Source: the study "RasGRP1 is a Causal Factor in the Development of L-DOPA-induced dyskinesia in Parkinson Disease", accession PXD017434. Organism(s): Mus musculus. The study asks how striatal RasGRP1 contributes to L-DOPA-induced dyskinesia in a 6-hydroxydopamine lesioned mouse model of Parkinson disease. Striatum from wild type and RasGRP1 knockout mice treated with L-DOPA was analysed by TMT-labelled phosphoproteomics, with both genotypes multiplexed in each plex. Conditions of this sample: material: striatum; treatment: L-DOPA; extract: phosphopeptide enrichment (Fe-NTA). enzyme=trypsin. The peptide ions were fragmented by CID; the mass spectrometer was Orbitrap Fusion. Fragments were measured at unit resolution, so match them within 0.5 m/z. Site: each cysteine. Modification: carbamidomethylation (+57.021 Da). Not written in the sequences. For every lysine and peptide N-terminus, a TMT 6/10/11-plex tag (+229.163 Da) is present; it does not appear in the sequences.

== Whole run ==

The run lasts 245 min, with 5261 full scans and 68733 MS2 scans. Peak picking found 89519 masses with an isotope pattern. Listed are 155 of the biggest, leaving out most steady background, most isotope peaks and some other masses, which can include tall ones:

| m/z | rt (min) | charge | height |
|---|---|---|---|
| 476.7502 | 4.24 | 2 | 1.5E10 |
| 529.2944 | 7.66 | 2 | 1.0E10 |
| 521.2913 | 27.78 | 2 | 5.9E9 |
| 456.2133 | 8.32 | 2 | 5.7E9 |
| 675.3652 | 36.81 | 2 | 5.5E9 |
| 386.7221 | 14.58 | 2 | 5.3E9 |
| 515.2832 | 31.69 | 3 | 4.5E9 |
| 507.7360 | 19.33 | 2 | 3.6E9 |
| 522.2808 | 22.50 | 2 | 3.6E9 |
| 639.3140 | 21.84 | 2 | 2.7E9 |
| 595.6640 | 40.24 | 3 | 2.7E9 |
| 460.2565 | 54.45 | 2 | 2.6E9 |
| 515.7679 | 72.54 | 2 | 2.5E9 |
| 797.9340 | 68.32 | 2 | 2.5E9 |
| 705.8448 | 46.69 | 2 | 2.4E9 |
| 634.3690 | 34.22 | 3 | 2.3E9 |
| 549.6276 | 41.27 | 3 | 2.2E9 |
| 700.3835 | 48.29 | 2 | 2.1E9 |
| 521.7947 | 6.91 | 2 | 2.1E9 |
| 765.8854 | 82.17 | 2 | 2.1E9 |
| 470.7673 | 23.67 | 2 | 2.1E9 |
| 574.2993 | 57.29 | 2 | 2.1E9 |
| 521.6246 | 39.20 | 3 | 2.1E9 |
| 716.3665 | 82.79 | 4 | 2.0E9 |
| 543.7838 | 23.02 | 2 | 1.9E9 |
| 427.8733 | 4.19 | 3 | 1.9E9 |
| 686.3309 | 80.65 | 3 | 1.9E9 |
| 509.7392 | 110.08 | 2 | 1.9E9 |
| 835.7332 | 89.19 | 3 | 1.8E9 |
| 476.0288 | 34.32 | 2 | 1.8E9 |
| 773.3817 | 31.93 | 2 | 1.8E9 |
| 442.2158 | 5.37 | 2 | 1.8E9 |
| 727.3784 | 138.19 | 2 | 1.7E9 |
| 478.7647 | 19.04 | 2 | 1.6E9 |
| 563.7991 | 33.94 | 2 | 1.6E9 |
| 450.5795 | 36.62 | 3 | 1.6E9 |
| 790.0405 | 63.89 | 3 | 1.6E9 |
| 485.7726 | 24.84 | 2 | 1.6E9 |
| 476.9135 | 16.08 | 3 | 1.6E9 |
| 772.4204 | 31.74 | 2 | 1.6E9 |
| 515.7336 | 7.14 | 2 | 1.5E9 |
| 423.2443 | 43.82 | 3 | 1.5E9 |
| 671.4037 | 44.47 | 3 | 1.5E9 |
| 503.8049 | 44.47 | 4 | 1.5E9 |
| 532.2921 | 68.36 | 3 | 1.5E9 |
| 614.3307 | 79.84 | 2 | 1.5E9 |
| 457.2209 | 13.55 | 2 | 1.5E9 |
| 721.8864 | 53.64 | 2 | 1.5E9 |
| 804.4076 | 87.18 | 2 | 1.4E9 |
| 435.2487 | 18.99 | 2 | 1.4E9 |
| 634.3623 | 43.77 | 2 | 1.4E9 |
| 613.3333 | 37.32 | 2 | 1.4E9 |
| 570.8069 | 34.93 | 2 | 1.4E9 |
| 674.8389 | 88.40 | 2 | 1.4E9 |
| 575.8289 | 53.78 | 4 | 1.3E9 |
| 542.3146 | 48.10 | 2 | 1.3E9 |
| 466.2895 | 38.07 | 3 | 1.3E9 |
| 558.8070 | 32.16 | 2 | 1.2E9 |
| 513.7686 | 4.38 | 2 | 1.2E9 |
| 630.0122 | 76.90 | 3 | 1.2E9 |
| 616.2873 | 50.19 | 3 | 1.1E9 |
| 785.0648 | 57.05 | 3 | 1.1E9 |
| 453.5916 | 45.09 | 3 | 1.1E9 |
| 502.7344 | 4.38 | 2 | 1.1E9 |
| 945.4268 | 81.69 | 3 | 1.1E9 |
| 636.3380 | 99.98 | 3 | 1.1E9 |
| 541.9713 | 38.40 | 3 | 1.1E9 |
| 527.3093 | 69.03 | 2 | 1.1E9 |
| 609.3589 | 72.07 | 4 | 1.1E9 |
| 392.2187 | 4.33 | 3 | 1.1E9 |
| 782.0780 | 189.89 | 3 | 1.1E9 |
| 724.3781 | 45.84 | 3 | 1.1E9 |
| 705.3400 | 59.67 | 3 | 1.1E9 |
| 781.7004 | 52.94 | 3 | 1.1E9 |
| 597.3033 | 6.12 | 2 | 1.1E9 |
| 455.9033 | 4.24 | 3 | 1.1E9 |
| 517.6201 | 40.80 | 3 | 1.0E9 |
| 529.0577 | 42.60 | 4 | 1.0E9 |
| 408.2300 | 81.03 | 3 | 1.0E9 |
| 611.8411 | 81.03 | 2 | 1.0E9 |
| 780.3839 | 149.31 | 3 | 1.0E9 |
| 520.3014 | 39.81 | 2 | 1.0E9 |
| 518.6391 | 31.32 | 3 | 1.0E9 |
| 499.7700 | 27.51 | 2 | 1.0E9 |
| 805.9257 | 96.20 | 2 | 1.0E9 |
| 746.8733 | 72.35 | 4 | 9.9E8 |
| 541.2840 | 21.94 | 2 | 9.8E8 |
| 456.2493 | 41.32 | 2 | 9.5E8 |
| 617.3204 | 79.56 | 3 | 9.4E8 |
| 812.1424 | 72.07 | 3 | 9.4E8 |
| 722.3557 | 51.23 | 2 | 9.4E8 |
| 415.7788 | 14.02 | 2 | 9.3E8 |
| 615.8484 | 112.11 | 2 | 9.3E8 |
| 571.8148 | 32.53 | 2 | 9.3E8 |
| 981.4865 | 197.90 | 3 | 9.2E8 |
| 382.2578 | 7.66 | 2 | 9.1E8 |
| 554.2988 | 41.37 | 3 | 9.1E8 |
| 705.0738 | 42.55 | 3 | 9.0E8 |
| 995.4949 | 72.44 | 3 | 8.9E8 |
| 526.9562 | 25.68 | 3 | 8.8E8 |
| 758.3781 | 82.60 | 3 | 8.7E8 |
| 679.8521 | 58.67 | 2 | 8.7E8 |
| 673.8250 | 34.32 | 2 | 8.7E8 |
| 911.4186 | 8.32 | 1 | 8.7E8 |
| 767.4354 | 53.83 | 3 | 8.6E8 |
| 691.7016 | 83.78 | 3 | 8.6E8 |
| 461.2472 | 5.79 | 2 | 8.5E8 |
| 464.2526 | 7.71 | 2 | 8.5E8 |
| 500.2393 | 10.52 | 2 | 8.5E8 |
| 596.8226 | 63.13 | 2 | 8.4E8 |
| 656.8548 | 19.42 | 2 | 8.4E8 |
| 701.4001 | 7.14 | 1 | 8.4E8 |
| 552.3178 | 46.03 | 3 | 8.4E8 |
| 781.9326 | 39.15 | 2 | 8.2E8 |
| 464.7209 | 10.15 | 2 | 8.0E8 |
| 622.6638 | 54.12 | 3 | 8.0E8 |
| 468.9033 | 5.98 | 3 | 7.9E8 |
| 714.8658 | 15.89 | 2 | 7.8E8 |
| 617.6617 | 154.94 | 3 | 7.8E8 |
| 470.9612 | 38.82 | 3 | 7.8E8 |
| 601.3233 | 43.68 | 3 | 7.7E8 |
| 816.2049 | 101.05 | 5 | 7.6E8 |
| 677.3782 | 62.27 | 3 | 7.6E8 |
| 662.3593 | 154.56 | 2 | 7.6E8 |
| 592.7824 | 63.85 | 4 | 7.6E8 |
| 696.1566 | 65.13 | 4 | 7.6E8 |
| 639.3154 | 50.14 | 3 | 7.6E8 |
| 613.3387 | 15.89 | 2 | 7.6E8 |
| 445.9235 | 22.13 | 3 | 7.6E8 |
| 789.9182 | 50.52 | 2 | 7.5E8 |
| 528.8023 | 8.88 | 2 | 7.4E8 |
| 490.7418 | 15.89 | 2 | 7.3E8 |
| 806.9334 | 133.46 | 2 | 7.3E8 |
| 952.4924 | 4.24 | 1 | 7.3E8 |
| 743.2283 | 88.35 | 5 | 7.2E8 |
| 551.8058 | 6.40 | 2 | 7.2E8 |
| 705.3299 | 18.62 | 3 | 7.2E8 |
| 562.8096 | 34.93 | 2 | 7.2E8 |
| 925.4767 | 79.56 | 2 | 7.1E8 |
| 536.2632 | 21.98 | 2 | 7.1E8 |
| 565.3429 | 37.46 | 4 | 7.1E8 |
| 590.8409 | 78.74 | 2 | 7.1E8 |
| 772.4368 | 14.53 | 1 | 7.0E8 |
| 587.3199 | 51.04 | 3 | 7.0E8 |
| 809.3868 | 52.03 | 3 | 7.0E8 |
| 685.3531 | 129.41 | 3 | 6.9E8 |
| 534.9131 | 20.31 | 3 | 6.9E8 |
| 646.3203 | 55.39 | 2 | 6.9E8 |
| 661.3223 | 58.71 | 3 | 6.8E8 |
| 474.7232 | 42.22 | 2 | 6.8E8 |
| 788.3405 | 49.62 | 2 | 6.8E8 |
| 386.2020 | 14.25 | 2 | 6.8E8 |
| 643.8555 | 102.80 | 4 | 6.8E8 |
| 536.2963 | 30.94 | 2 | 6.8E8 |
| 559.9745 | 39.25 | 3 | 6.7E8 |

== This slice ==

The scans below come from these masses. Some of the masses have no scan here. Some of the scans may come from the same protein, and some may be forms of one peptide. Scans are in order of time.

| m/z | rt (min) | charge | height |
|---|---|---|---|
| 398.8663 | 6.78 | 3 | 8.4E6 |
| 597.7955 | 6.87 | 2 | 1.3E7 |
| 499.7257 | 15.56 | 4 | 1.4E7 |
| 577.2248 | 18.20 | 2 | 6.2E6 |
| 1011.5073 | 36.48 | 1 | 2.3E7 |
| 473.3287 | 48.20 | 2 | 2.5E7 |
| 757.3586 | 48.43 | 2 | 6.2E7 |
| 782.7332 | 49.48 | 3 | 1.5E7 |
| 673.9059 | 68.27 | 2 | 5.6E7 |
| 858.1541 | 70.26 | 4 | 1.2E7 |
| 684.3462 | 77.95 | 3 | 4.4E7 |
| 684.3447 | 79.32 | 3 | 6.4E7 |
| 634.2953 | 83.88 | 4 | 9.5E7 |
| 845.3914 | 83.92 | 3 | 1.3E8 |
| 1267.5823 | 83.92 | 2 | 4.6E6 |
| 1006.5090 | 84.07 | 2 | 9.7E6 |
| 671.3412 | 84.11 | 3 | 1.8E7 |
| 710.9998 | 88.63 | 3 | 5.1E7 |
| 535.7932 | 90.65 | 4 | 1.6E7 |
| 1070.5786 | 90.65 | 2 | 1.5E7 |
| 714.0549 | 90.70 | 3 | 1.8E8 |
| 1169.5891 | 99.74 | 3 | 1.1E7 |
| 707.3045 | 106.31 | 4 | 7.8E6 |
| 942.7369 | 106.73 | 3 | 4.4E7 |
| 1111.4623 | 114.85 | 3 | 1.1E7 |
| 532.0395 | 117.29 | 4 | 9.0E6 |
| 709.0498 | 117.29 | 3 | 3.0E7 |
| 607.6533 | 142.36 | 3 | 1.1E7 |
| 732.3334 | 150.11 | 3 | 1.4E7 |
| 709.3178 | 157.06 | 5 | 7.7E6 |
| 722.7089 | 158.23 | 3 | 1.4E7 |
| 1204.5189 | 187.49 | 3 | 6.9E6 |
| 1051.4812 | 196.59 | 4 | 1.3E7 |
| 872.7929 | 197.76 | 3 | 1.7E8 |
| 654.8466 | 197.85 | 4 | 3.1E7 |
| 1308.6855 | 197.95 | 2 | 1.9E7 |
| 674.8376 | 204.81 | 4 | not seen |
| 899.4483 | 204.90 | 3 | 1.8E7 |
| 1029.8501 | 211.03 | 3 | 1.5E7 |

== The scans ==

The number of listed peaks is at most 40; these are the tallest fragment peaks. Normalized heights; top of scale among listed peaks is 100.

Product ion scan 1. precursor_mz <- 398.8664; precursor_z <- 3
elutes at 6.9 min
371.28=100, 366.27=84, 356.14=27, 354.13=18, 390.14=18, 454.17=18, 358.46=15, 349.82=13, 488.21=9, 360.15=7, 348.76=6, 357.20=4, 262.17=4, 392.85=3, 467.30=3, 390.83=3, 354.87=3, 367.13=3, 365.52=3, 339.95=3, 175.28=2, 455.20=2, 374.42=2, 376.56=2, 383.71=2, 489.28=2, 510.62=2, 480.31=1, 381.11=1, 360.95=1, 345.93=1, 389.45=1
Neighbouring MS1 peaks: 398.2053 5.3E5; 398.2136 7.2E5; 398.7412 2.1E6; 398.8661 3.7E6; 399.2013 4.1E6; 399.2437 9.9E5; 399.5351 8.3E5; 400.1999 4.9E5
Annotated peaks: y2 +SR 262.17; y4 +PE 488.21; y6²⁺ +PR 371.28; b2 +GS[Phospho] 454.17; b4²⁺ +PR 354.13; b6²⁺ +PE 467.30; b2-H3PO4 356.14; precursor-H3PO4³⁺ 366.27; b2-H3PO4+i 357.20; b2+i 455.20; y4+i 489.28
Match: GS[Phospho]PRPESR (confidence 95%)

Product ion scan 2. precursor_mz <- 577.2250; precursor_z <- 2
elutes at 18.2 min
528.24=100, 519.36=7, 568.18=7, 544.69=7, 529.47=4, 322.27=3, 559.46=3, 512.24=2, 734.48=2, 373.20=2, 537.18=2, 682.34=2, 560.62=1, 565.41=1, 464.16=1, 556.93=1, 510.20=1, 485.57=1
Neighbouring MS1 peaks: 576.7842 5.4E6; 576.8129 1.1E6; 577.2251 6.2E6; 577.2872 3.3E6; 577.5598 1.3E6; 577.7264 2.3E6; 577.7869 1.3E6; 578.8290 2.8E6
Annotated peaks: nothing assigned
Match: unidentified

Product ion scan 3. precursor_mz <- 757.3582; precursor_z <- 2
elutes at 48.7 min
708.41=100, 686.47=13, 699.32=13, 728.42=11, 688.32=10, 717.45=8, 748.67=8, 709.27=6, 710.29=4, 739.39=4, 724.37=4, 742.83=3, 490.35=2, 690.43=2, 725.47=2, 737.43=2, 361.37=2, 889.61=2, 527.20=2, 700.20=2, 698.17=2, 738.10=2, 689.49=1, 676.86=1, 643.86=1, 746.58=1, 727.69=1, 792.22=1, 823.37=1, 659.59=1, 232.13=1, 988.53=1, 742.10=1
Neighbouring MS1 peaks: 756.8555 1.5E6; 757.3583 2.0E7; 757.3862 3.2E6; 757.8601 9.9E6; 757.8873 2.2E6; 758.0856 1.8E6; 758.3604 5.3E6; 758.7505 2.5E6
Annotated peaks: y3 +EGR 361.37; y4 +E 490.35; y6 +PT 688.32; b5-H3PO4 728.42; precursor-H3PO4²⁺ 708.41; precursor-H2O²⁺ 748.67; y6+i 689.49
Match: SIQTS[Phospho]PTEEGR (confidence 70%) / SIQT[Phospho]SPTEEGR (confidence 15%) / S[Phospho]IQTSPTEEGR (confidence 10%)
Same sequence; the site is what is uncertain.

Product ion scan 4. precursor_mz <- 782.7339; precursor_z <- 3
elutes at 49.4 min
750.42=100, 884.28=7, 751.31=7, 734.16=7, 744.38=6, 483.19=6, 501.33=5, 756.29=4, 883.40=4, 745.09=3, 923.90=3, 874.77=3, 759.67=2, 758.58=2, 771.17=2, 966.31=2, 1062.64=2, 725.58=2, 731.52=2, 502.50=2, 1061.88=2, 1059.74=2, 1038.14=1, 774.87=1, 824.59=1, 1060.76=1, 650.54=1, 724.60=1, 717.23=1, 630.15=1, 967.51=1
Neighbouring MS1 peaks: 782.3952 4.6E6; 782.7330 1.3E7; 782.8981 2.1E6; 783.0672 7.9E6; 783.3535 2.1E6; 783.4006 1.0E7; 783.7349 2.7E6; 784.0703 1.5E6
Annotated peaks: b3 +VGD 501.33; b10²⁺ 771.17; y11-H3PO4²⁺ 759.67; y13-H3PO4²⁺ 874.77; b12-H3PO4²⁺ 883.40; precursor-H3PO4³⁺ 750.42; b3+i 502.50
Match: VGDTEKPEPERS[Phospho]PPNR (confidence 65%)

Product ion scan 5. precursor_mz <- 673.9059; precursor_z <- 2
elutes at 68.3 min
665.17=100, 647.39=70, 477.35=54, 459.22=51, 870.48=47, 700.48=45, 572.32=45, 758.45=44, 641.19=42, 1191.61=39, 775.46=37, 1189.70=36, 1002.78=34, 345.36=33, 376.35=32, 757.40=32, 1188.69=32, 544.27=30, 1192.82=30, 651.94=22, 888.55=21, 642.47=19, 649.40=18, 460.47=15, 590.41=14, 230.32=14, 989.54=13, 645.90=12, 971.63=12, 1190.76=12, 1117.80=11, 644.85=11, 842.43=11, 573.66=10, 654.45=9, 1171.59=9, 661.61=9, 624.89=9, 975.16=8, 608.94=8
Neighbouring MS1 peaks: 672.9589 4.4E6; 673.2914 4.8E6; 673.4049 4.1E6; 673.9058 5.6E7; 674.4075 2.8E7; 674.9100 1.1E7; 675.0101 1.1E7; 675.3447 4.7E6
Annotated peaks: y1 +K 376.35; y2 +T 477.35; y3 +I 590.41; y4 +G 647.39; y5 +Q 775.46; y6 +I 888.55; y7 +N 1002.78; b1 +D 345.36; b2 +N 459.22; b3 +I 572.32; b4 +Q 700.48; b5 +G 757.40; b6 +I 870.48; b7 +T 971.63; a3 544.27; precursor-H2O²⁺ 665.17
Match: DNIQGITK (confidence 90%)

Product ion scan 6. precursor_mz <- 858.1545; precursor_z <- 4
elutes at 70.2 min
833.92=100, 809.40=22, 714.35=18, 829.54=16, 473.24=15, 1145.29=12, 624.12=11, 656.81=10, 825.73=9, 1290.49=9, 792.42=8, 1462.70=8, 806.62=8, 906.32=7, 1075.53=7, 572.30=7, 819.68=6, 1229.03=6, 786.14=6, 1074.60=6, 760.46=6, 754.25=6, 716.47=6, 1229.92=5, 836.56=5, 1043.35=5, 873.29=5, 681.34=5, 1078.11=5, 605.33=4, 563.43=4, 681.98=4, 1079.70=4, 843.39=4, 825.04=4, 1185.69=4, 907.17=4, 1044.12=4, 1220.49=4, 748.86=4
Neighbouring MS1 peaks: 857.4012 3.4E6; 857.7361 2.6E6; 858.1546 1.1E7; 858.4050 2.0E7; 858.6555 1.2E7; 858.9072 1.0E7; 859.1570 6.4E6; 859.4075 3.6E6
Annotated peaks: y2 +PK 473.24; y5 +PVH 806.62; y15³⁺ 656.81; y17³⁺ +GD 714.35; b5 716.47; b8 +NED 1074.60; b10 +TN[Deamidated] 1290.49; b12 +GD 1462.70; b13²⁺ +G 760.46; b21²⁺ 1229.03; y15-H3PO4³⁺ 624.12; precursor-H3PO4⁴⁺ 833.92
Match: AVSNDNEDTN[Deamidated]GDGVHEITSRDS[Phospho]PVHPK (confidence 60%) / AVSNDN[Deamidated]EDTNGDGVHEITSRDS[Phospho]PVHPK (confidence 10%)

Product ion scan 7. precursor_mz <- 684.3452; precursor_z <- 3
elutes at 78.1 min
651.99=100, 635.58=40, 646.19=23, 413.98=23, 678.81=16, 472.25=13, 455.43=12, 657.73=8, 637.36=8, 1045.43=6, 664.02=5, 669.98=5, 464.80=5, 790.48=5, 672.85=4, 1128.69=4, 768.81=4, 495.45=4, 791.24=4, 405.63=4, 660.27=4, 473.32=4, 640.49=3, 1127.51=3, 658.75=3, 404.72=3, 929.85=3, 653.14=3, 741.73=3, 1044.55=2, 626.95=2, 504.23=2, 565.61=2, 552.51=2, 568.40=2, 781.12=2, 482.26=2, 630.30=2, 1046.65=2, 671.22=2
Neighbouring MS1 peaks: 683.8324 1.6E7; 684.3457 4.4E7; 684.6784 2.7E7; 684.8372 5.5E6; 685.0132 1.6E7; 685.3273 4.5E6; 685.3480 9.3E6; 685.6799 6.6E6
Annotated peaks: y4 472.25; y7²⁺ +PTR 413.98; b8 1044.55; y8-H3PO4²⁺ 455.43; b9-H3PO4 1127.51; b12-H3PO4²⁺ 741.73; precursor-H3PO4³⁺ 651.99; y4+i 473.32
Match: EMGTPLADT[Phospho]PTRPVTR (confidence 75%) / EMGTPLADTPT[Phospho]RPVTR (confidence 10%)
Same sequence; the site is what is uncertain.

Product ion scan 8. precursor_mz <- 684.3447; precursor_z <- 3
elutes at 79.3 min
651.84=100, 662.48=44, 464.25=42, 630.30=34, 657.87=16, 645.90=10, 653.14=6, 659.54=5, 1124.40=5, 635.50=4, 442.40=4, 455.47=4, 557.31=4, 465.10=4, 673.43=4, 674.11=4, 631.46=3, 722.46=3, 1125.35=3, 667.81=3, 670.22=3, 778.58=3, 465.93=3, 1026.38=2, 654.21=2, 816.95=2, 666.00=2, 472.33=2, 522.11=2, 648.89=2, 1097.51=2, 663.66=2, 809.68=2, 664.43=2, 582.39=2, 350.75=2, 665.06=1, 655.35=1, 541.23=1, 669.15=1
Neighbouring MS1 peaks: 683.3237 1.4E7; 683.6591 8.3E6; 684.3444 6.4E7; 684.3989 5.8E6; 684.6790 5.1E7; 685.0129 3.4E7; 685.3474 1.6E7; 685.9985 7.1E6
Annotated peaks: y8²⁺ 464.25; y10²⁺ +AD 557.31; y12²⁺ +PL 662.48; b8 1124.40; b4-H3PO4 630.30; b8-H3PO4 1026.38; precursor-H3PO4³⁺ 651.84; b4-H3PO4+i 631.46; b8+i 1125.35
Match: EMGT[Phospho]PLADTPTRPVTR (confidence 90%)

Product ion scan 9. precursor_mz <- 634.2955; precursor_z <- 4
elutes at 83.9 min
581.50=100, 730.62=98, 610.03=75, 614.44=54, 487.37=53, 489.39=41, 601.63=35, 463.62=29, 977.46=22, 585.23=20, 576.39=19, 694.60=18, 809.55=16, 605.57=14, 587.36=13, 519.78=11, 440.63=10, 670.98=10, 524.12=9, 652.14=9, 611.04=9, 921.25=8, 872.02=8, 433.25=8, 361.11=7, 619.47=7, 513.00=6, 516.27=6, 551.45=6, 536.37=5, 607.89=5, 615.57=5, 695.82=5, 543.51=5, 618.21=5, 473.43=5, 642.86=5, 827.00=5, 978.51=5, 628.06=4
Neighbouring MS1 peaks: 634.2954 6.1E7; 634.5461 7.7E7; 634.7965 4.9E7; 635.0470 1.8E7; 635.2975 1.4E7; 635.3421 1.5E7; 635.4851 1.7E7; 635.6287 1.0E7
Annotated peaks: y3 +EGR 361.11; y4 +Y 524.12; y5 +G 581.50; y6 +L 694.60; y7 +D 809.55; y9²⁺ +PA 489.39; b12³⁺ 576.39; b13²⁺ +D 921.25; b13³⁺ 614.44; b10-H3PO4²⁺ 730.62; b10-H3PO4³⁺ 487.37; b12-H3PO4³⁺ 543.51; b13-H3PO4²⁺ 872.02; y9 or b14²⁺ 977.46; precursor-H3PO4⁴⁺ 610.03
Match: RPWPQHQCS[Phospho]APADLGYEGR (confidence 99%)

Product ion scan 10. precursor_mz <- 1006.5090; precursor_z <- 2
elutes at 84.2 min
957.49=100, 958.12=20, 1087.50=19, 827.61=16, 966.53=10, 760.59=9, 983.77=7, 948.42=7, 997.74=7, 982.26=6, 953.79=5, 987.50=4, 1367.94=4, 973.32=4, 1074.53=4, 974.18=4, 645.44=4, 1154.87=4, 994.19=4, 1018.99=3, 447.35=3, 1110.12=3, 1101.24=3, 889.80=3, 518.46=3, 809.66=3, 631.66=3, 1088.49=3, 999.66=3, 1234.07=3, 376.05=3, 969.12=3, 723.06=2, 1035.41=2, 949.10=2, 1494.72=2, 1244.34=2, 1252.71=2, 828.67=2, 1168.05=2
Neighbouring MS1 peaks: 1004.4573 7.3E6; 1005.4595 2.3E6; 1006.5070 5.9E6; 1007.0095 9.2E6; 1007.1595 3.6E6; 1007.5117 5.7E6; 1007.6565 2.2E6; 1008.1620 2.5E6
Annotated peaks: y2 +AK 447.35; y3 +A 518.46; y4 +L 631.66; y6 +PV 827.61; y11 1252.71; y12 +D 1367.94; b5 645.44; b6 +D 760.59; b14 1494.72; y6-H2O 809.66; y8-H3PO4 953.79; y11-H3PO4 1154.87; b11-H3PO4 1087.50; precursor-H3PO4²⁺ 957.49; precursor-H2O²⁺ 997.74; y6+i 828.67; b11-H3PO4+i 1088.49
Match: GATADDSGGGS[Phospho]PVLAAK (confidence 98%)

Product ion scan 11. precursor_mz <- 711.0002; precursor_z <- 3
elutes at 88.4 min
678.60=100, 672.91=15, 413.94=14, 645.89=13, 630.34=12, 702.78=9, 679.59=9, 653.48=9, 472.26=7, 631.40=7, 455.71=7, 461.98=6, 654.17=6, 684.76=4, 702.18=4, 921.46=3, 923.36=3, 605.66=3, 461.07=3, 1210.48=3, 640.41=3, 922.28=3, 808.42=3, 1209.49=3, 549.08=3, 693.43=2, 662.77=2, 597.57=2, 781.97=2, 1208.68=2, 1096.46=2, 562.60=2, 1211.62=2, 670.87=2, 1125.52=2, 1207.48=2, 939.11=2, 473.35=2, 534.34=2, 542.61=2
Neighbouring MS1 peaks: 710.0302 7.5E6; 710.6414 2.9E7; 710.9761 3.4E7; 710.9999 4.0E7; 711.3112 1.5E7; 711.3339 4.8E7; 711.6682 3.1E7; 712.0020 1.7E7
Annotated peaks: y7²⁺ 413.94; y10²⁺ +ADT[Phospho] 597.57; y11²⁺ +L 654.17; y12²⁺ +P 702.78; y11-H3PO4 1208.68; b4-H3PO4 630.34; b9-H3PO4 1207.48; b9²⁺ or y12-H3PO4²⁺ 653.48; precursor-H3PO4³⁺ 678.60
Match: EMGT[Phospho]PLADT[Phospho]PTRPVTR (confidence 80%) / EMGT[Phospho]PLADTPT[Phospho]RPVTR (confidence 5%)
Same sequence; the site is what is uncertain.

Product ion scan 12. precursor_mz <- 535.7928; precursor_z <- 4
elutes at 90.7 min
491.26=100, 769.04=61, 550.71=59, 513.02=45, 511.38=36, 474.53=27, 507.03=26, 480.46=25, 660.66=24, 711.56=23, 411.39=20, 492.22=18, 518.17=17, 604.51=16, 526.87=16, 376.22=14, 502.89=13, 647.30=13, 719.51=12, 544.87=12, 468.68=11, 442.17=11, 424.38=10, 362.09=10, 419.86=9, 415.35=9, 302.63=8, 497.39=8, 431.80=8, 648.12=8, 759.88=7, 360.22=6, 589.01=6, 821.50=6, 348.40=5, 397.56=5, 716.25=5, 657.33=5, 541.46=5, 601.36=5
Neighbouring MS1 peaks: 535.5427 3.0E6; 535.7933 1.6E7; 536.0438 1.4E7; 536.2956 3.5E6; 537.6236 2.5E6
Annotated peaks: y1 +K 376.22; y2 +D 491.26; y3 +I 604.51; y4 +D 719.51; y4²⁺ 360.22; y5²⁺ +Q 424.38; y7²⁺ +DK 660.66; b5 821.50; b6²⁺ +D 468.68; b7²⁺ +K 647.30; b8²⁺ +Q 711.56; b9²⁺ +D 769.04; b3-H3PO4 497.39; b6-H3PO4²⁺ 419.86; b9-H2O²⁺ 759.88; precursor-H3PO4⁴⁺ 511.38; y2+i 492.22
Match: LAT[Phospho]PEDKQDIDK (confidence 99%)

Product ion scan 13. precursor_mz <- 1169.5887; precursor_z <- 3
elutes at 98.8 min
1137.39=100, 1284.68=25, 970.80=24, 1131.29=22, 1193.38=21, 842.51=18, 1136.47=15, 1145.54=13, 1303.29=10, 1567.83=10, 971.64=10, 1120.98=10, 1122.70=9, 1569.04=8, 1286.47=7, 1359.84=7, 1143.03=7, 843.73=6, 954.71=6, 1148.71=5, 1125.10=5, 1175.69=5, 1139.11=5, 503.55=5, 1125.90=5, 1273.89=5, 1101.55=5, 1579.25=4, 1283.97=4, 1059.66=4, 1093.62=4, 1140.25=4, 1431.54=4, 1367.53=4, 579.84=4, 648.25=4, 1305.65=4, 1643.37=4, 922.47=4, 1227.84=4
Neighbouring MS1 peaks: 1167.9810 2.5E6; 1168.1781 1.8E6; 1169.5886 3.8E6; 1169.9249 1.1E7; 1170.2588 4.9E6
Annotated peaks: y6 842.51; y13 1567.83; y20²⁺ 1136.47; b16²⁺ 970.80; b20²⁺ 1175.69; b25²⁺ 1431.54; y10-NH3 1227.84; b10-H2O 1305.65; b23-H3PO4²⁺ 1283.97; precursor-H3PO4³⁺ 1137.39
Match: ARPSQLPEQSSSAQQN[Deamidated]GS[Phospho]VSDISPVQAAK (confidence 50%) / ARPSQLPEQSSSAQQNGSVSDIS[Phospho]PVQAAK at M+1 (confidence 5%)

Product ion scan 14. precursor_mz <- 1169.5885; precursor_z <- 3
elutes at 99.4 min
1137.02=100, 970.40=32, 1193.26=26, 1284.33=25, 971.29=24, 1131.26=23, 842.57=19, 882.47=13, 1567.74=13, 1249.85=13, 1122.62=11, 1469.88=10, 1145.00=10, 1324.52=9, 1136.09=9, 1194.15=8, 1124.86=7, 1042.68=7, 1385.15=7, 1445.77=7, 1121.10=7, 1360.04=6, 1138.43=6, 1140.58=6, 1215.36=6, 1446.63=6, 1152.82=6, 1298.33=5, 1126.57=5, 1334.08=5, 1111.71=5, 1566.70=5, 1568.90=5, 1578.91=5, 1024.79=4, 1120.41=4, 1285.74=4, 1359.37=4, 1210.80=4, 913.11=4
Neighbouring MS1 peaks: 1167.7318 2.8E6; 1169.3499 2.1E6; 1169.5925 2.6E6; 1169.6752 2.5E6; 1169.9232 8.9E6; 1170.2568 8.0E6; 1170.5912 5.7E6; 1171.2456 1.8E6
Annotated peaks: y6 842.57; y8 +IS[Phospho] 1122.62; y10 +SD 1324.52; y13 +GSV 1567.74; b6 882.47; b15²⁺ 913.11; b18²⁺ +N[Deamidated]GS 1042.68; b21²⁺ +VSD 1193.26; b22²⁺ +I 1249.85; y8-H3PO4 1024.79; b23-H3PO4²⁺ 1284.33; b16²⁺ or y16²⁺ 970.40; y13-H3PO4 or a12 1469.88; precursor-H3PO4³⁺ 1137.02
Match: ARPSQLPEQSSSAQQN[Deamidated]GSVSDIS[Phospho]PVQAAK (confidence 80%)

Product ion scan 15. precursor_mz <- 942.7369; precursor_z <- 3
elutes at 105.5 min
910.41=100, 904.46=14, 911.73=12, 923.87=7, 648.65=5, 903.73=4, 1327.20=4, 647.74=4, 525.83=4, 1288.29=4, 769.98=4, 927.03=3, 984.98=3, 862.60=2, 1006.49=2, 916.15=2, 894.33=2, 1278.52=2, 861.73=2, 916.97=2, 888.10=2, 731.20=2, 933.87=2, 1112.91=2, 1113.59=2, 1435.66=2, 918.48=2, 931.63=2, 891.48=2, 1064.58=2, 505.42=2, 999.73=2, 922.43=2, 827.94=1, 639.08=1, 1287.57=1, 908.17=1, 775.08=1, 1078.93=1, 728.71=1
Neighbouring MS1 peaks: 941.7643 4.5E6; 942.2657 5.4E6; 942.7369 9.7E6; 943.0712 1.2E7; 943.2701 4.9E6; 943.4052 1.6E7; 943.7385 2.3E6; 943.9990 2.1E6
Annotated peaks: y6²⁺ 525.83; y8²⁺ +ED 647.74; y10²⁺ +ED 769.98; b6 1006.49; b8 +S[Phospho]D 1288.29; precursor-H3PO4³⁺ 910.41
Match: QFPECDS[Phospho]DEDEDFKQQDR (confidence 99%)

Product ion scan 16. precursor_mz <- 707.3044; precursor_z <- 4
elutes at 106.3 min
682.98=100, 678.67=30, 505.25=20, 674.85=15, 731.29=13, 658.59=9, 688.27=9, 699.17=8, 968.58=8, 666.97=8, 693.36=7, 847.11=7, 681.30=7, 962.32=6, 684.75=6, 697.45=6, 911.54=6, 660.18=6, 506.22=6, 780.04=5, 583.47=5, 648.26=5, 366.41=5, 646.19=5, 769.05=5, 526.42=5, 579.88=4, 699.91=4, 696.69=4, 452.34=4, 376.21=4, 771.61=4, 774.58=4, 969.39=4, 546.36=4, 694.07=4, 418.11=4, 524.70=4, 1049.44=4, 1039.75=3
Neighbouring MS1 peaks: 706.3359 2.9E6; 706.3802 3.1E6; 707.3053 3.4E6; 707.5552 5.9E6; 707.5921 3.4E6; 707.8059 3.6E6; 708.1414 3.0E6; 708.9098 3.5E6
Annotated peaks: y3 +QDR 418.11; y4 +Q 546.36; y13²⁺ 968.58; b2 +QF 505.25; b4 +PE 731.29; b13²⁺ 962.32; precursor-H3PO4⁴⁺ 682.98; b2+i 506.22
Match: QFPECDS[Phospho]DEDEDFKQQDR (confidence 85%)

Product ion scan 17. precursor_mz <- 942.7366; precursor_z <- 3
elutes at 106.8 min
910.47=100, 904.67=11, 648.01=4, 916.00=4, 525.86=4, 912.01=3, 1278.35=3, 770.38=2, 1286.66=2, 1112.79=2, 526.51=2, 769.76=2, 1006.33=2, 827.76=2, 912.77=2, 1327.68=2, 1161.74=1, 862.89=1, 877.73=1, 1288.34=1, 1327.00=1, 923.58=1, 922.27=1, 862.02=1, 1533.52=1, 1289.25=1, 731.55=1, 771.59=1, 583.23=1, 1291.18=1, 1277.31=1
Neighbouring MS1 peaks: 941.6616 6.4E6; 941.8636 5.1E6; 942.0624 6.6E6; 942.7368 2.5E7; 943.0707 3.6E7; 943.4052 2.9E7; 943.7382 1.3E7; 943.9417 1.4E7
Annotated peaks: y6²⁺ 525.86; y8²⁺ +ED 648.01; precursor-H3PO4³⁺ 910.47
Match: QFPECDS[Phospho]DEDEDFKQQDR (confidence 99%)

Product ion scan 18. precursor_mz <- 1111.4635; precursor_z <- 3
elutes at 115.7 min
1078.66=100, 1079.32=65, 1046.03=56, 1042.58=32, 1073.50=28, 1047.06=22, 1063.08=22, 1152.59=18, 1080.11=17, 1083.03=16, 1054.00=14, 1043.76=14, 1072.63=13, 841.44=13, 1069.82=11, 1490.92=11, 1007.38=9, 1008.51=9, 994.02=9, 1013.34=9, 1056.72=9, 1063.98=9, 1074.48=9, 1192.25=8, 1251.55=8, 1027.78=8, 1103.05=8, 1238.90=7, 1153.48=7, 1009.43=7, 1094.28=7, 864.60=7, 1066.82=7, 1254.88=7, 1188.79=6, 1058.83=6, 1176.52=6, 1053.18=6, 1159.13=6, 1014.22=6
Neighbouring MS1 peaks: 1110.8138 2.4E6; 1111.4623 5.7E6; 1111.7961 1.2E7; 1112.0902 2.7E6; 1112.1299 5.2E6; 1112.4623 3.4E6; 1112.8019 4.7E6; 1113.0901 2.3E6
Annotated peaks: nothing assigned
Match: unknown

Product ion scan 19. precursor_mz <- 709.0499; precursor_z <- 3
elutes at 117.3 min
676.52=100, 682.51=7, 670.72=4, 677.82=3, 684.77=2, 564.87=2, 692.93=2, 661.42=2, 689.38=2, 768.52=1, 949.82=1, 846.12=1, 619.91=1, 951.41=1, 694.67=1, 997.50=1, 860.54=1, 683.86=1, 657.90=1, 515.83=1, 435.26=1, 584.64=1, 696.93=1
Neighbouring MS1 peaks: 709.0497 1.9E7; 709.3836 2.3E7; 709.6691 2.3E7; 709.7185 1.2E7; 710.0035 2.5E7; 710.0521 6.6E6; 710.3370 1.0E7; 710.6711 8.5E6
Annotated peaks: b6²⁺ 564.87; precursor-H3PO4³⁺ 676.52
Match: KGS[Phospho]FGLHAQPEFLR (confidence 99%)

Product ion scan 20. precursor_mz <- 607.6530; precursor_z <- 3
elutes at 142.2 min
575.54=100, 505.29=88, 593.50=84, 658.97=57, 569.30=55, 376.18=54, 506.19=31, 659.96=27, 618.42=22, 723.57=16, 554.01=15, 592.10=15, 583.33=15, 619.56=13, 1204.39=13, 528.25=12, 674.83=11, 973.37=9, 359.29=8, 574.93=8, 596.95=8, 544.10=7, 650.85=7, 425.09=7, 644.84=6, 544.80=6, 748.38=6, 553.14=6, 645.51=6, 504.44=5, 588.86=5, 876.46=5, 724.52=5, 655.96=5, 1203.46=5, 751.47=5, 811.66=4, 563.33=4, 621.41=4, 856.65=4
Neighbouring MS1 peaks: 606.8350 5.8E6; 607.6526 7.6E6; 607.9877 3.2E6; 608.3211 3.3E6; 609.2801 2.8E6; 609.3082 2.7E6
Annotated peaks: y1 +K 376.18; y2 +E 505.29; y3 +I 618.42; b6 973.37; b8 +TE 1203.46; b9²⁺ +I 658.97; b10²⁺ +E 723.57; y8-H3PO4²⁺ 583.33; b8-H3PO4²⁺ 553.14; b8-H2O²⁺ 593.50; b10-H3PO4²⁺ 674.83; precursor-H3PO4³⁺ 574.93; y2+i 506.19
Match: LTNTS[Phospho]FTEIEK (confidence 40%) / LTNT[Phospho]SFTEIEK (confidence 35%) / LT[Phospho]NTSFTEIEK (confidence 15%) / LTNTSFT[Phospho]EIEK (confidence 10%)
Same sequence; the site is what is uncertain.

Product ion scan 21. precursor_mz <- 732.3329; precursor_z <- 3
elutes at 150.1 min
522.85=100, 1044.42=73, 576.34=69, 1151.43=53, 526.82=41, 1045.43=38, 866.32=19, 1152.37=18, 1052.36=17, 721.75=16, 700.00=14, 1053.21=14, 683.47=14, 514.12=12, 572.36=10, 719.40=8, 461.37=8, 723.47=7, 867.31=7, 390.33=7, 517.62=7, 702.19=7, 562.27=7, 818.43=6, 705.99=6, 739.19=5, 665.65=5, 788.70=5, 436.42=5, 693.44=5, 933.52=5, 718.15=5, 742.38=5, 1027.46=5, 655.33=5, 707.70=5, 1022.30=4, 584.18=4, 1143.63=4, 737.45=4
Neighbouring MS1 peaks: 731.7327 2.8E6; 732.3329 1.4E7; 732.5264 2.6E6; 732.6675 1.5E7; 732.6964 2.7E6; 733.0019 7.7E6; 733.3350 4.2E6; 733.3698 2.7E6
Annotated peaks: y3 +SQR 390.33; y4 +A 461.37; y6 +EE 719.40; y7 +V 818.43; y9 +PE 1044.42; y9²⁺ 522.85; y10 +V 1143.63; y11²⁺ +W 665.65; b5 737.45; b6 +E 866.32; b7 +W 1052.36; b7²⁺ 526.82; b8 +V 1151.43; b8²⁺ 576.34; y9-NH3 1027.46; y9-H2O²⁺ or y9-NH3²⁺ 514.12; y10²⁺ or y5-H2O 572.36; precursor-H3PO4³⁺ 700.00; b6+i 867.31; y9+i 1045.43; b7+i 1053.21; b8+i 1152.37
Match: GS[Phospho]PGEEWVPEVEEASQR (confidence 99%)

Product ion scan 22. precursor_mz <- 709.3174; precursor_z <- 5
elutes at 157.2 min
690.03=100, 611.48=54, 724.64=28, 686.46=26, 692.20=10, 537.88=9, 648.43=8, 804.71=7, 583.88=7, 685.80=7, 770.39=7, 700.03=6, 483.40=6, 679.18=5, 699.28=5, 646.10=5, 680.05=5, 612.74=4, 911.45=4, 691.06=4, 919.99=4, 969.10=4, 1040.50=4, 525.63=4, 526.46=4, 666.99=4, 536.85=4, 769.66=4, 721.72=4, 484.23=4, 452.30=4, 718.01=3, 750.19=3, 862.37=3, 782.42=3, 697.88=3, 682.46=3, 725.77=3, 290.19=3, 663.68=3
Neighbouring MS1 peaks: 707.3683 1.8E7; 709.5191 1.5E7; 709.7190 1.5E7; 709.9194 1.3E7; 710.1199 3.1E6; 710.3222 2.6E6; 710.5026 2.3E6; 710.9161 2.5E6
Annotated peaks: y2 +DR 290.19; y5²⁺ +KQQ 452.30; b7²⁺ 537.88; b8²⁺ +F 611.48; b10²⁺ +PE 724.64; precursor-H3PO4⁵⁺ 690.03
Match: FGIHVYQFPECDS[Phospho]DEDEDFKQQDR (confidence 90%)

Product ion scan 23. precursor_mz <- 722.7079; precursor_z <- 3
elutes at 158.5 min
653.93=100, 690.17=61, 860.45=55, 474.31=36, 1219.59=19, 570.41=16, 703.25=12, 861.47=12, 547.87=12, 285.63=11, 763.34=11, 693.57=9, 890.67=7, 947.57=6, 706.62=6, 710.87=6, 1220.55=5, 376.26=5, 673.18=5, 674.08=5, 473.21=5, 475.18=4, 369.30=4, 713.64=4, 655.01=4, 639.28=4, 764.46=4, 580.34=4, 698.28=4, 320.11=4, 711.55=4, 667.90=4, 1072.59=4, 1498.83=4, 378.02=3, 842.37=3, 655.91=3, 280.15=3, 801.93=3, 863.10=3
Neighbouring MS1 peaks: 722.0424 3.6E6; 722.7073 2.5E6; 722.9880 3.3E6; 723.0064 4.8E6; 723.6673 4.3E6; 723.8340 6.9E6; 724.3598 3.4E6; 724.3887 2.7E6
Annotated peaks: y9 1072.59; y10 +F 1219.59; b6 947.57; b6²⁺ 474.31; b7²⁺ +F 547.87; y11²⁺ or b9²⁺ 653.93; b5 or y7 860.45; y10+i 1220.55
Match: RSSYHSFVLYHSNSPR (confidence 70%)

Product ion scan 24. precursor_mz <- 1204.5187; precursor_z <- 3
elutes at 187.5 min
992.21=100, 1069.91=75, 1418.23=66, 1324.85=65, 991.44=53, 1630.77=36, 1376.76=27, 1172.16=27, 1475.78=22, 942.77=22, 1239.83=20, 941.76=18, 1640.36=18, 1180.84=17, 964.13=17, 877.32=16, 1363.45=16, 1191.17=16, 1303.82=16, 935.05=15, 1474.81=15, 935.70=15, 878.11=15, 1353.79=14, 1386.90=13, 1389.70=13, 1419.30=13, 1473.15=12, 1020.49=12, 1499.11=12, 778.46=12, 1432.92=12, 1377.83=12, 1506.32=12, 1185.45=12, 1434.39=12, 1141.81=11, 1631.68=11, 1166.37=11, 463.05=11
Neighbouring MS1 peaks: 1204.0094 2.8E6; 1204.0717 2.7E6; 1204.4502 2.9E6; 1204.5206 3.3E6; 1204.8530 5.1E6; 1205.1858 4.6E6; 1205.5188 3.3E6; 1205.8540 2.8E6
Annotated peaks: y7 778.46; y13 1474.81; y15 +GV 1630.77; b13²⁺ 991.44; b14²⁺ +G 1020.49; b15²⁺ +V 1069.91; b19²⁺ 1324.85; y14-H3PO4 1475.78; y22²⁺ or y13-H3PO4 1376.76; precursor-H3PO4³⁺ 1172.16; y15+i 1631.68
Match: EDMAALEKDYEEVGVDS[Phospho]VEGEGEEEGEE (confidence 90%)

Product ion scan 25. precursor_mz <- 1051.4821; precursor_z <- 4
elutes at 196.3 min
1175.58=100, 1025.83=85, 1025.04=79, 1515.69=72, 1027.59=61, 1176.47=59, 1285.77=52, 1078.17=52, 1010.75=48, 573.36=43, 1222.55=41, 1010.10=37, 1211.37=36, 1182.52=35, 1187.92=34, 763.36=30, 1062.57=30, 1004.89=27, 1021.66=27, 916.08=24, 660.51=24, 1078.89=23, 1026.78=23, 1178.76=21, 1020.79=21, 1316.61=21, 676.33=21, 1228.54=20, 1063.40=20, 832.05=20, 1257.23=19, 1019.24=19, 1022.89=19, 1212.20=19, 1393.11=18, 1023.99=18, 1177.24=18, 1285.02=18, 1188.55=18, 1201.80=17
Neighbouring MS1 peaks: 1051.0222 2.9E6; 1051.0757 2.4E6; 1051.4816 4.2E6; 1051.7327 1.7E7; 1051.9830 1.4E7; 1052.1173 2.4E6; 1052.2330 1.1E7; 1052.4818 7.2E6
Annotated peaks: y5 573.36; y18²⁺ 1078.17; y23²⁺ 1285.02; y27³⁺ 1010.10; b4 676.33; b5 +S 763.36; b8 +PSD 1062.57; b9 +I 1175.58; b18²⁺ 1025.04; b21²⁺ +PDL 1187.92; y10-H3PO4 1182.52; b21-H2O²⁺ 1178.76; b8+i 1063.40; b9+i 1176.47
Match: EFGISPSDIPFSQGGGSRPDLSPSYDYDDFS[Phospho]PSITR (confidence 40%) / EFGISPSDIPFSQGGGSRPDLS[Phospho]PSYDYDDFSPSITR (confidence 35%)
Same sequence; the site is what is uncertain.

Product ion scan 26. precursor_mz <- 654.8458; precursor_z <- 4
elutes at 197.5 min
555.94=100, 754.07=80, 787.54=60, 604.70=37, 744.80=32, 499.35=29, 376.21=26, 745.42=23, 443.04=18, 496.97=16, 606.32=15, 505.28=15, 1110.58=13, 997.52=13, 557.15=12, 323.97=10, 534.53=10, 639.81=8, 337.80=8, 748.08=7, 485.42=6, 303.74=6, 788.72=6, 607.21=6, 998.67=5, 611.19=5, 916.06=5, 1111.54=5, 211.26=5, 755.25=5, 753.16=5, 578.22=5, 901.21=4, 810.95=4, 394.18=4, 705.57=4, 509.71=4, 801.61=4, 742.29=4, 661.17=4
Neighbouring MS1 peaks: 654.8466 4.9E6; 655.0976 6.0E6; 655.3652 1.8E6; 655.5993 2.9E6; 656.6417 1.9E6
Annotated peaks: y1 +K 376.21; y2 +E 505.28; y3 +T 606.32; y3²⁺ 303.74; y7²⁺ 509.71; y10²⁺ +LPT[Phospho] 705.57; y11²⁺ +P 754.07; b5 787.54; b7 +PI 997.52; b7²⁺ 499.35; b8 +L 1110.58; b8²⁺ 555.94; b9²⁺ +P 604.70; y9-H2O²⁺ 639.81; y11-H2O²⁺ 744.80; y3+i 607.21; b5+i 788.72; b7+i 998.67; b8+i 1111.54
Match: MESPIPILPLPT[Phospho]PDAETEK (confidence 90%)

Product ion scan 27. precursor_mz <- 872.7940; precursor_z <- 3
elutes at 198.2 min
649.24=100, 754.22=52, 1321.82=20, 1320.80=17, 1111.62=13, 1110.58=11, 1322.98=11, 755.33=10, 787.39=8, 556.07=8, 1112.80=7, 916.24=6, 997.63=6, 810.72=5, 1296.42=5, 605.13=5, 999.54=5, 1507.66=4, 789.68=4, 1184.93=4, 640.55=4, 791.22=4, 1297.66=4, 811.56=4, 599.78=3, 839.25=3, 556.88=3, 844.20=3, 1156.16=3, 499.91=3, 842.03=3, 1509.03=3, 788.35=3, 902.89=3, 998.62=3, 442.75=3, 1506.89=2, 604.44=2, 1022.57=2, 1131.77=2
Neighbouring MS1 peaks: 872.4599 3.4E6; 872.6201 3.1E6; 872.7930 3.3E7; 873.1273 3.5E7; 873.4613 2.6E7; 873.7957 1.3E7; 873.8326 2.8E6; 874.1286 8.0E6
Annotated peaks: y9 1296.42; y9²⁺ 649.24; y11²⁺ +PL 754.22; b5 787.39; b7 +PI 997.63; b8 +L 1110.58; b9²⁺ +P 604.44; b10 +L 1320.80; y9-H3PO4²⁺ 599.78; b7+i 998.62
Match: MESPIPILPLPT[Phospho]PDAETEK (confidence 45%) / MESPIPILPLPTPDAET[Phospho]EK (confidence 45%)
Same sequence; the site is what is uncertain.

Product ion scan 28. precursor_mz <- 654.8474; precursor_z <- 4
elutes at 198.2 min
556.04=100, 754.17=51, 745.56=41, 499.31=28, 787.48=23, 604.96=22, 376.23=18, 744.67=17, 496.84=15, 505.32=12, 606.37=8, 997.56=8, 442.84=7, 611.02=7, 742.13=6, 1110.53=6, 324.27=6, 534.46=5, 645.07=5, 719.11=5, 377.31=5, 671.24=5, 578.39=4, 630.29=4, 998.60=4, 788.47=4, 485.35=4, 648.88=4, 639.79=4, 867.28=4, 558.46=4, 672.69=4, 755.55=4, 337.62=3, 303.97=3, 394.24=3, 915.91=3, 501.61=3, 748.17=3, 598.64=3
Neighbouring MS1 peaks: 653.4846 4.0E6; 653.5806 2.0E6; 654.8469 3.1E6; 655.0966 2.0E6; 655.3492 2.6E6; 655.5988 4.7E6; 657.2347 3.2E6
The same precursor as scan 26. Shared peaks include that scan's b7, b7²⁺, b8, b8²⁺, y1, y2, y3 and y11²⁺.
Annotated peaks: y1 +K 376.23; y2 +E 505.32; y3 +T 606.37; y9²⁺ 648.88; y11²⁺ +PL 754.17; b5 787.48; b7 +PI 997.56; b7²⁺ 499.31; b8 +L 1110.53; b8²⁺ 556.04; y9-H2O²⁺ 639.79; y1+i 377.31; b7+i 998.60
Match: MESPIPILPLPT[Phospho]PDAETEK (confidence 85%)

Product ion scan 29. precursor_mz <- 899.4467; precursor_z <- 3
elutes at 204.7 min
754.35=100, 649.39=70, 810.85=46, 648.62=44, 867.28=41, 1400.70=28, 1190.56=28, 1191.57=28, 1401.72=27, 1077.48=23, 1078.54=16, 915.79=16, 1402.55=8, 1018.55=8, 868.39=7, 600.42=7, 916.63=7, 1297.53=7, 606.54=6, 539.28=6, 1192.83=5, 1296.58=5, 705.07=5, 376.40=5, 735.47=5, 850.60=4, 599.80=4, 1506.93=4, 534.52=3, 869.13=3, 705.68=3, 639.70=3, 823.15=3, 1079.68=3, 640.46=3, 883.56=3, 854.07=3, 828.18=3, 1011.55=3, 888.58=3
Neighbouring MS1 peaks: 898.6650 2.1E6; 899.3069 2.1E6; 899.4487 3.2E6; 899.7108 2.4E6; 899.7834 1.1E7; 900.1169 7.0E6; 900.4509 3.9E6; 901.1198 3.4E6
Relative to scan 28, this peptide measures about 79.96 Da heavier. Recurring here: that scan's y1, y3 and y9²⁺. Shifted by that mass: scan 28's b7 to 1077.48, b8 to 1190.56.
Annotated peaks: y1 +K 376.40; y3 +TE 606.54; y4 +E 735.47; y7 +PDA 1018.55; y9 +PT[Phospho] 1296.58; y9²⁺ 648.62; y11 +PL 1506.93; y12²⁺ +L 810.85; y14²⁺ +PI 915.79; b4 754.35; b7 +IPI 1077.48; b8 +L 1190.56; b10 +PL 1400.70; b13²⁺ +PT[Phospho]P 888.58; y9-H3PO4²⁺ 599.80; y11-H3PO4²⁺ 705.07; y16-H2O²⁺ 1011.55; b7+i 1078.54; b10+i 1401.72
Match: MES[Phospho]PIPILPLPT[Phospho]PDAETEK (confidence 98%)

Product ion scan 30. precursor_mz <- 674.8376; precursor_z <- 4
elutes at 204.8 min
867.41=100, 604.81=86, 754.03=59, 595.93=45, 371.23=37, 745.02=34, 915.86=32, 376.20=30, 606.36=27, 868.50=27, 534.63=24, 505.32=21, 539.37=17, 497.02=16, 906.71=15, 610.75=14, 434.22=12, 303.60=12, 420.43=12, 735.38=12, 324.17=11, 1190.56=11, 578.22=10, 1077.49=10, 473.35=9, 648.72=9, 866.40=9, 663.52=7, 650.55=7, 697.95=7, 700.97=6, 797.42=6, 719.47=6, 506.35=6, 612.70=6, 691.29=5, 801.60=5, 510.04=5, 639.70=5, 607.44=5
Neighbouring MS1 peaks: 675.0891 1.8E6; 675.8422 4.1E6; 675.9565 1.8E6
The same neutral mass as scan 29, in a different charge state and at about the same time. Shared peaks include that scan's b7, b8, y1, y3, y4, y9²⁺ and y14²⁺.
Annotated peaks: y1 +K 376.20; y2 +E 505.32; y3 +T 606.36; y3²⁺ 303.60; y4 +E 735.38; y7²⁺ +PDA 510.04; y9²⁺ +PT[Phospho] 648.72; y11²⁺ +PL 754.03; y14²⁺ +PIL 915.86; b7 1077.49; b7²⁺ 539.37; b8 +L 1190.56; y9-H2O²⁺ 639.70; y11-H2O²⁺ 745.02; y12-H2O²⁺ 801.60; b6-H3PO4 866.40; b5²⁺ or b6-H3PO4²⁺ 434.22; b5 or y13²⁺ 867.41; precursor-H3PO4⁴⁺ 650.55; y2+i 506.35; y3+i 607.44
Match: MES[Phospho]PIPILPLPT[Phospho]PDAETEK (confidence 98%)

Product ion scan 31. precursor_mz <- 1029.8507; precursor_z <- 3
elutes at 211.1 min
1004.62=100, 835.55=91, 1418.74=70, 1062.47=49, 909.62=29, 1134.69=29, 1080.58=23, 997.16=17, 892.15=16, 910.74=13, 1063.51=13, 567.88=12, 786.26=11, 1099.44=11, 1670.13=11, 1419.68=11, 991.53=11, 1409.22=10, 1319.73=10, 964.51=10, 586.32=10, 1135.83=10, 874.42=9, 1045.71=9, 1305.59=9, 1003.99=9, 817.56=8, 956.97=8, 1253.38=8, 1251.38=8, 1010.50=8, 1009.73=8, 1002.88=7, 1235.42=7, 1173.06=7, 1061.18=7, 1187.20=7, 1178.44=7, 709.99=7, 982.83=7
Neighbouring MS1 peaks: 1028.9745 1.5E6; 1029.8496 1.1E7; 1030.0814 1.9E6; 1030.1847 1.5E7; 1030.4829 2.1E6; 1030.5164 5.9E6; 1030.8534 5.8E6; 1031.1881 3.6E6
Annotated peaks: nothing assigned
Match: unknown

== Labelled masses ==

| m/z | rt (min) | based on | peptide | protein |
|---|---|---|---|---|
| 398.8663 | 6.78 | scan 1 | GS[Phospho]PRPESR | Tmem245 |
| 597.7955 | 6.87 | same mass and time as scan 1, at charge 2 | GS[Phospho]PRPESR | Tmem245 |
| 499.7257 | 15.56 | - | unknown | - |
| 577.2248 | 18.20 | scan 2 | unknown | - |
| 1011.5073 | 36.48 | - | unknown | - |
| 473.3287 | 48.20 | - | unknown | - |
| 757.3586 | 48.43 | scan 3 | SIQTS[Phospho]PTEEGR (site uncertain) | Fmn2 |
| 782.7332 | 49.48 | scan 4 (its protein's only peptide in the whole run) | VGDTEKPEPERS[Phospho]PPNR (uncertain) | Splicing factor C9orf78 homolog (Q3TQI7), if the peptide is right (rests on one peptide) |
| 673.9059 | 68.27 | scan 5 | DNIQGITK | - |
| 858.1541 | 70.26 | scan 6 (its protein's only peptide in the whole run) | AVSNDNEDTN[Deamidated]GDGVHEITSRDS[Phospho]PVHPK (uncertain) | Ahi1, if the peptide is right (rests on one peptide) |
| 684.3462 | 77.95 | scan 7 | EMGTPLADT[Phospho]PTRPVTR (site uncertain) | Dpysl5 |
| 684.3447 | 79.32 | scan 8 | EMGT[Phospho]PLADTPTRPVTR | Dpysl5 |
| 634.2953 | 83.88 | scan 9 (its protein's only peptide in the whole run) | RPWPQHQCS[Phospho]APADLGYEGR | Ppm1e (rests on one peptide) |
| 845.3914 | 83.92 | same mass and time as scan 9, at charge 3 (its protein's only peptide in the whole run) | RPWPQHQCS[Phospho]APADLGYEGR | Ppm1e (rests on one peptide) |
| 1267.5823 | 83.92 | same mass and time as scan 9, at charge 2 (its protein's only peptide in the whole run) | RPWPQHQCS[Phospho]APADLGYEGR | Ppm1e (rests on one peptide) |
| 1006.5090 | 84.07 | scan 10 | GATADDSGGGS[Phospho]PVLAAK | Fmn2 |
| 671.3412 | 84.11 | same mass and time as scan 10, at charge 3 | GATADDSGGGS[Phospho]PVLAAK | Fmn2 |
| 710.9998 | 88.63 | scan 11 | EMGT[Phospho]PLADT[Phospho]PTRPVTR (site uncertain) | Dpysl5 |
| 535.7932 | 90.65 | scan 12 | LAT[Phospho]PEDKQDIDK | Septin5 |
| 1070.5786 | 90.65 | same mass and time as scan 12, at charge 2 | LAT[Phospho]PEDKQDIDK | Septin5 |
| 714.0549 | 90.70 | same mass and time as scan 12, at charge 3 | LAT[Phospho]PEDKQDIDK | Septin5 |
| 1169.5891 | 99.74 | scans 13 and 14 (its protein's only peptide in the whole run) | ARPSQLPEQSSSAQQN[Deamidated]GSVSDIS[Phospho]PVQAAK (uncertain) | Kif2a (or a close relative), if the peptide is right (rests on one peptide) |
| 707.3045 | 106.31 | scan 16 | QFPECDS[Phospho]DEDEDFKQQDR | Septin5 |
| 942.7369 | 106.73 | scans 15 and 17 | QFPECDS[Phospho]DEDEDFKQQDR | Septin5 |
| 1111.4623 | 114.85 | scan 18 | unknown | - |
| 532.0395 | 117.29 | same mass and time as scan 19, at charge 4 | KGS[Phospho]FGLHAQPEFLR | Pitpnm3 |
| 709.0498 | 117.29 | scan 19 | KGS[Phospho]FGLHAQPEFLR | Pitpnm3 |
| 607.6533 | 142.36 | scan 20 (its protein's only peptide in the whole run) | LTNTS[Phospho]FTEIEK (site uncertain) | Arfgap3 (rests on one peptide) |
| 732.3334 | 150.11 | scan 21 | GS[Phospho]PGEEWVPEVEEASQR | Fmn2 |
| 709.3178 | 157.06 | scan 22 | FGIHVYQFPECDS[Phospho]DEDEDFKQQDR | Septin5 |
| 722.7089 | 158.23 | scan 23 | RSSYHSFVLYHSNSPR (uncertain) | Dock3, if the peptide is right |
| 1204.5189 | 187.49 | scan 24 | EDMAALEKDYEEVGVDS[Phospho]VEGEGEEEGEE | Tuba1a (or a close relative) |
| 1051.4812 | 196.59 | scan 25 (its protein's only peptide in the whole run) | EFGISPSDIPFSQGGGSRPDLSPSYDYDDFS[Phospho]PSITR (only a guess) | Kif2a, if the peptide is right (rests on one peptide) |
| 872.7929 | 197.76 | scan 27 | MESPIPILPLPT[Phospho]PDAETEK (site uncertain) | Septin5 |
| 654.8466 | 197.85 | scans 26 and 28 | MESPIPILPLPT[Phospho]PDAETEK | Septin5 |
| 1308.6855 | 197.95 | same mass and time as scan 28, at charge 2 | MESPIPILPLPT[Phospho]PDAETEK | Septin5 |
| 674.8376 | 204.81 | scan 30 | MES[Phospho]PIPILPLPT[Phospho]PDAETEK | Septin5 |
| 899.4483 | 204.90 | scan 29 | MES[Phospho]PIPILPLPT[Phospho]PDAETEK | Septin5 |
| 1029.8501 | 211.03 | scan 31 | unknown | - |

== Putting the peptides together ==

- Scans 3, 10 and 21: 3 peptides of Formin-2 (Fmn2, Q9JL04). These scans cover residues 338-354, 483-499 and 720-730 of its 1578 residues.
- Scans 12, 15, 16, 17, 22, 26, 27, 28, 29 and 30: 4 peptides of Septin-5 (Septin5, Q9Z2Q6). These scans cover residues 11-22, 213-236 and 325-343 of its 369 residues.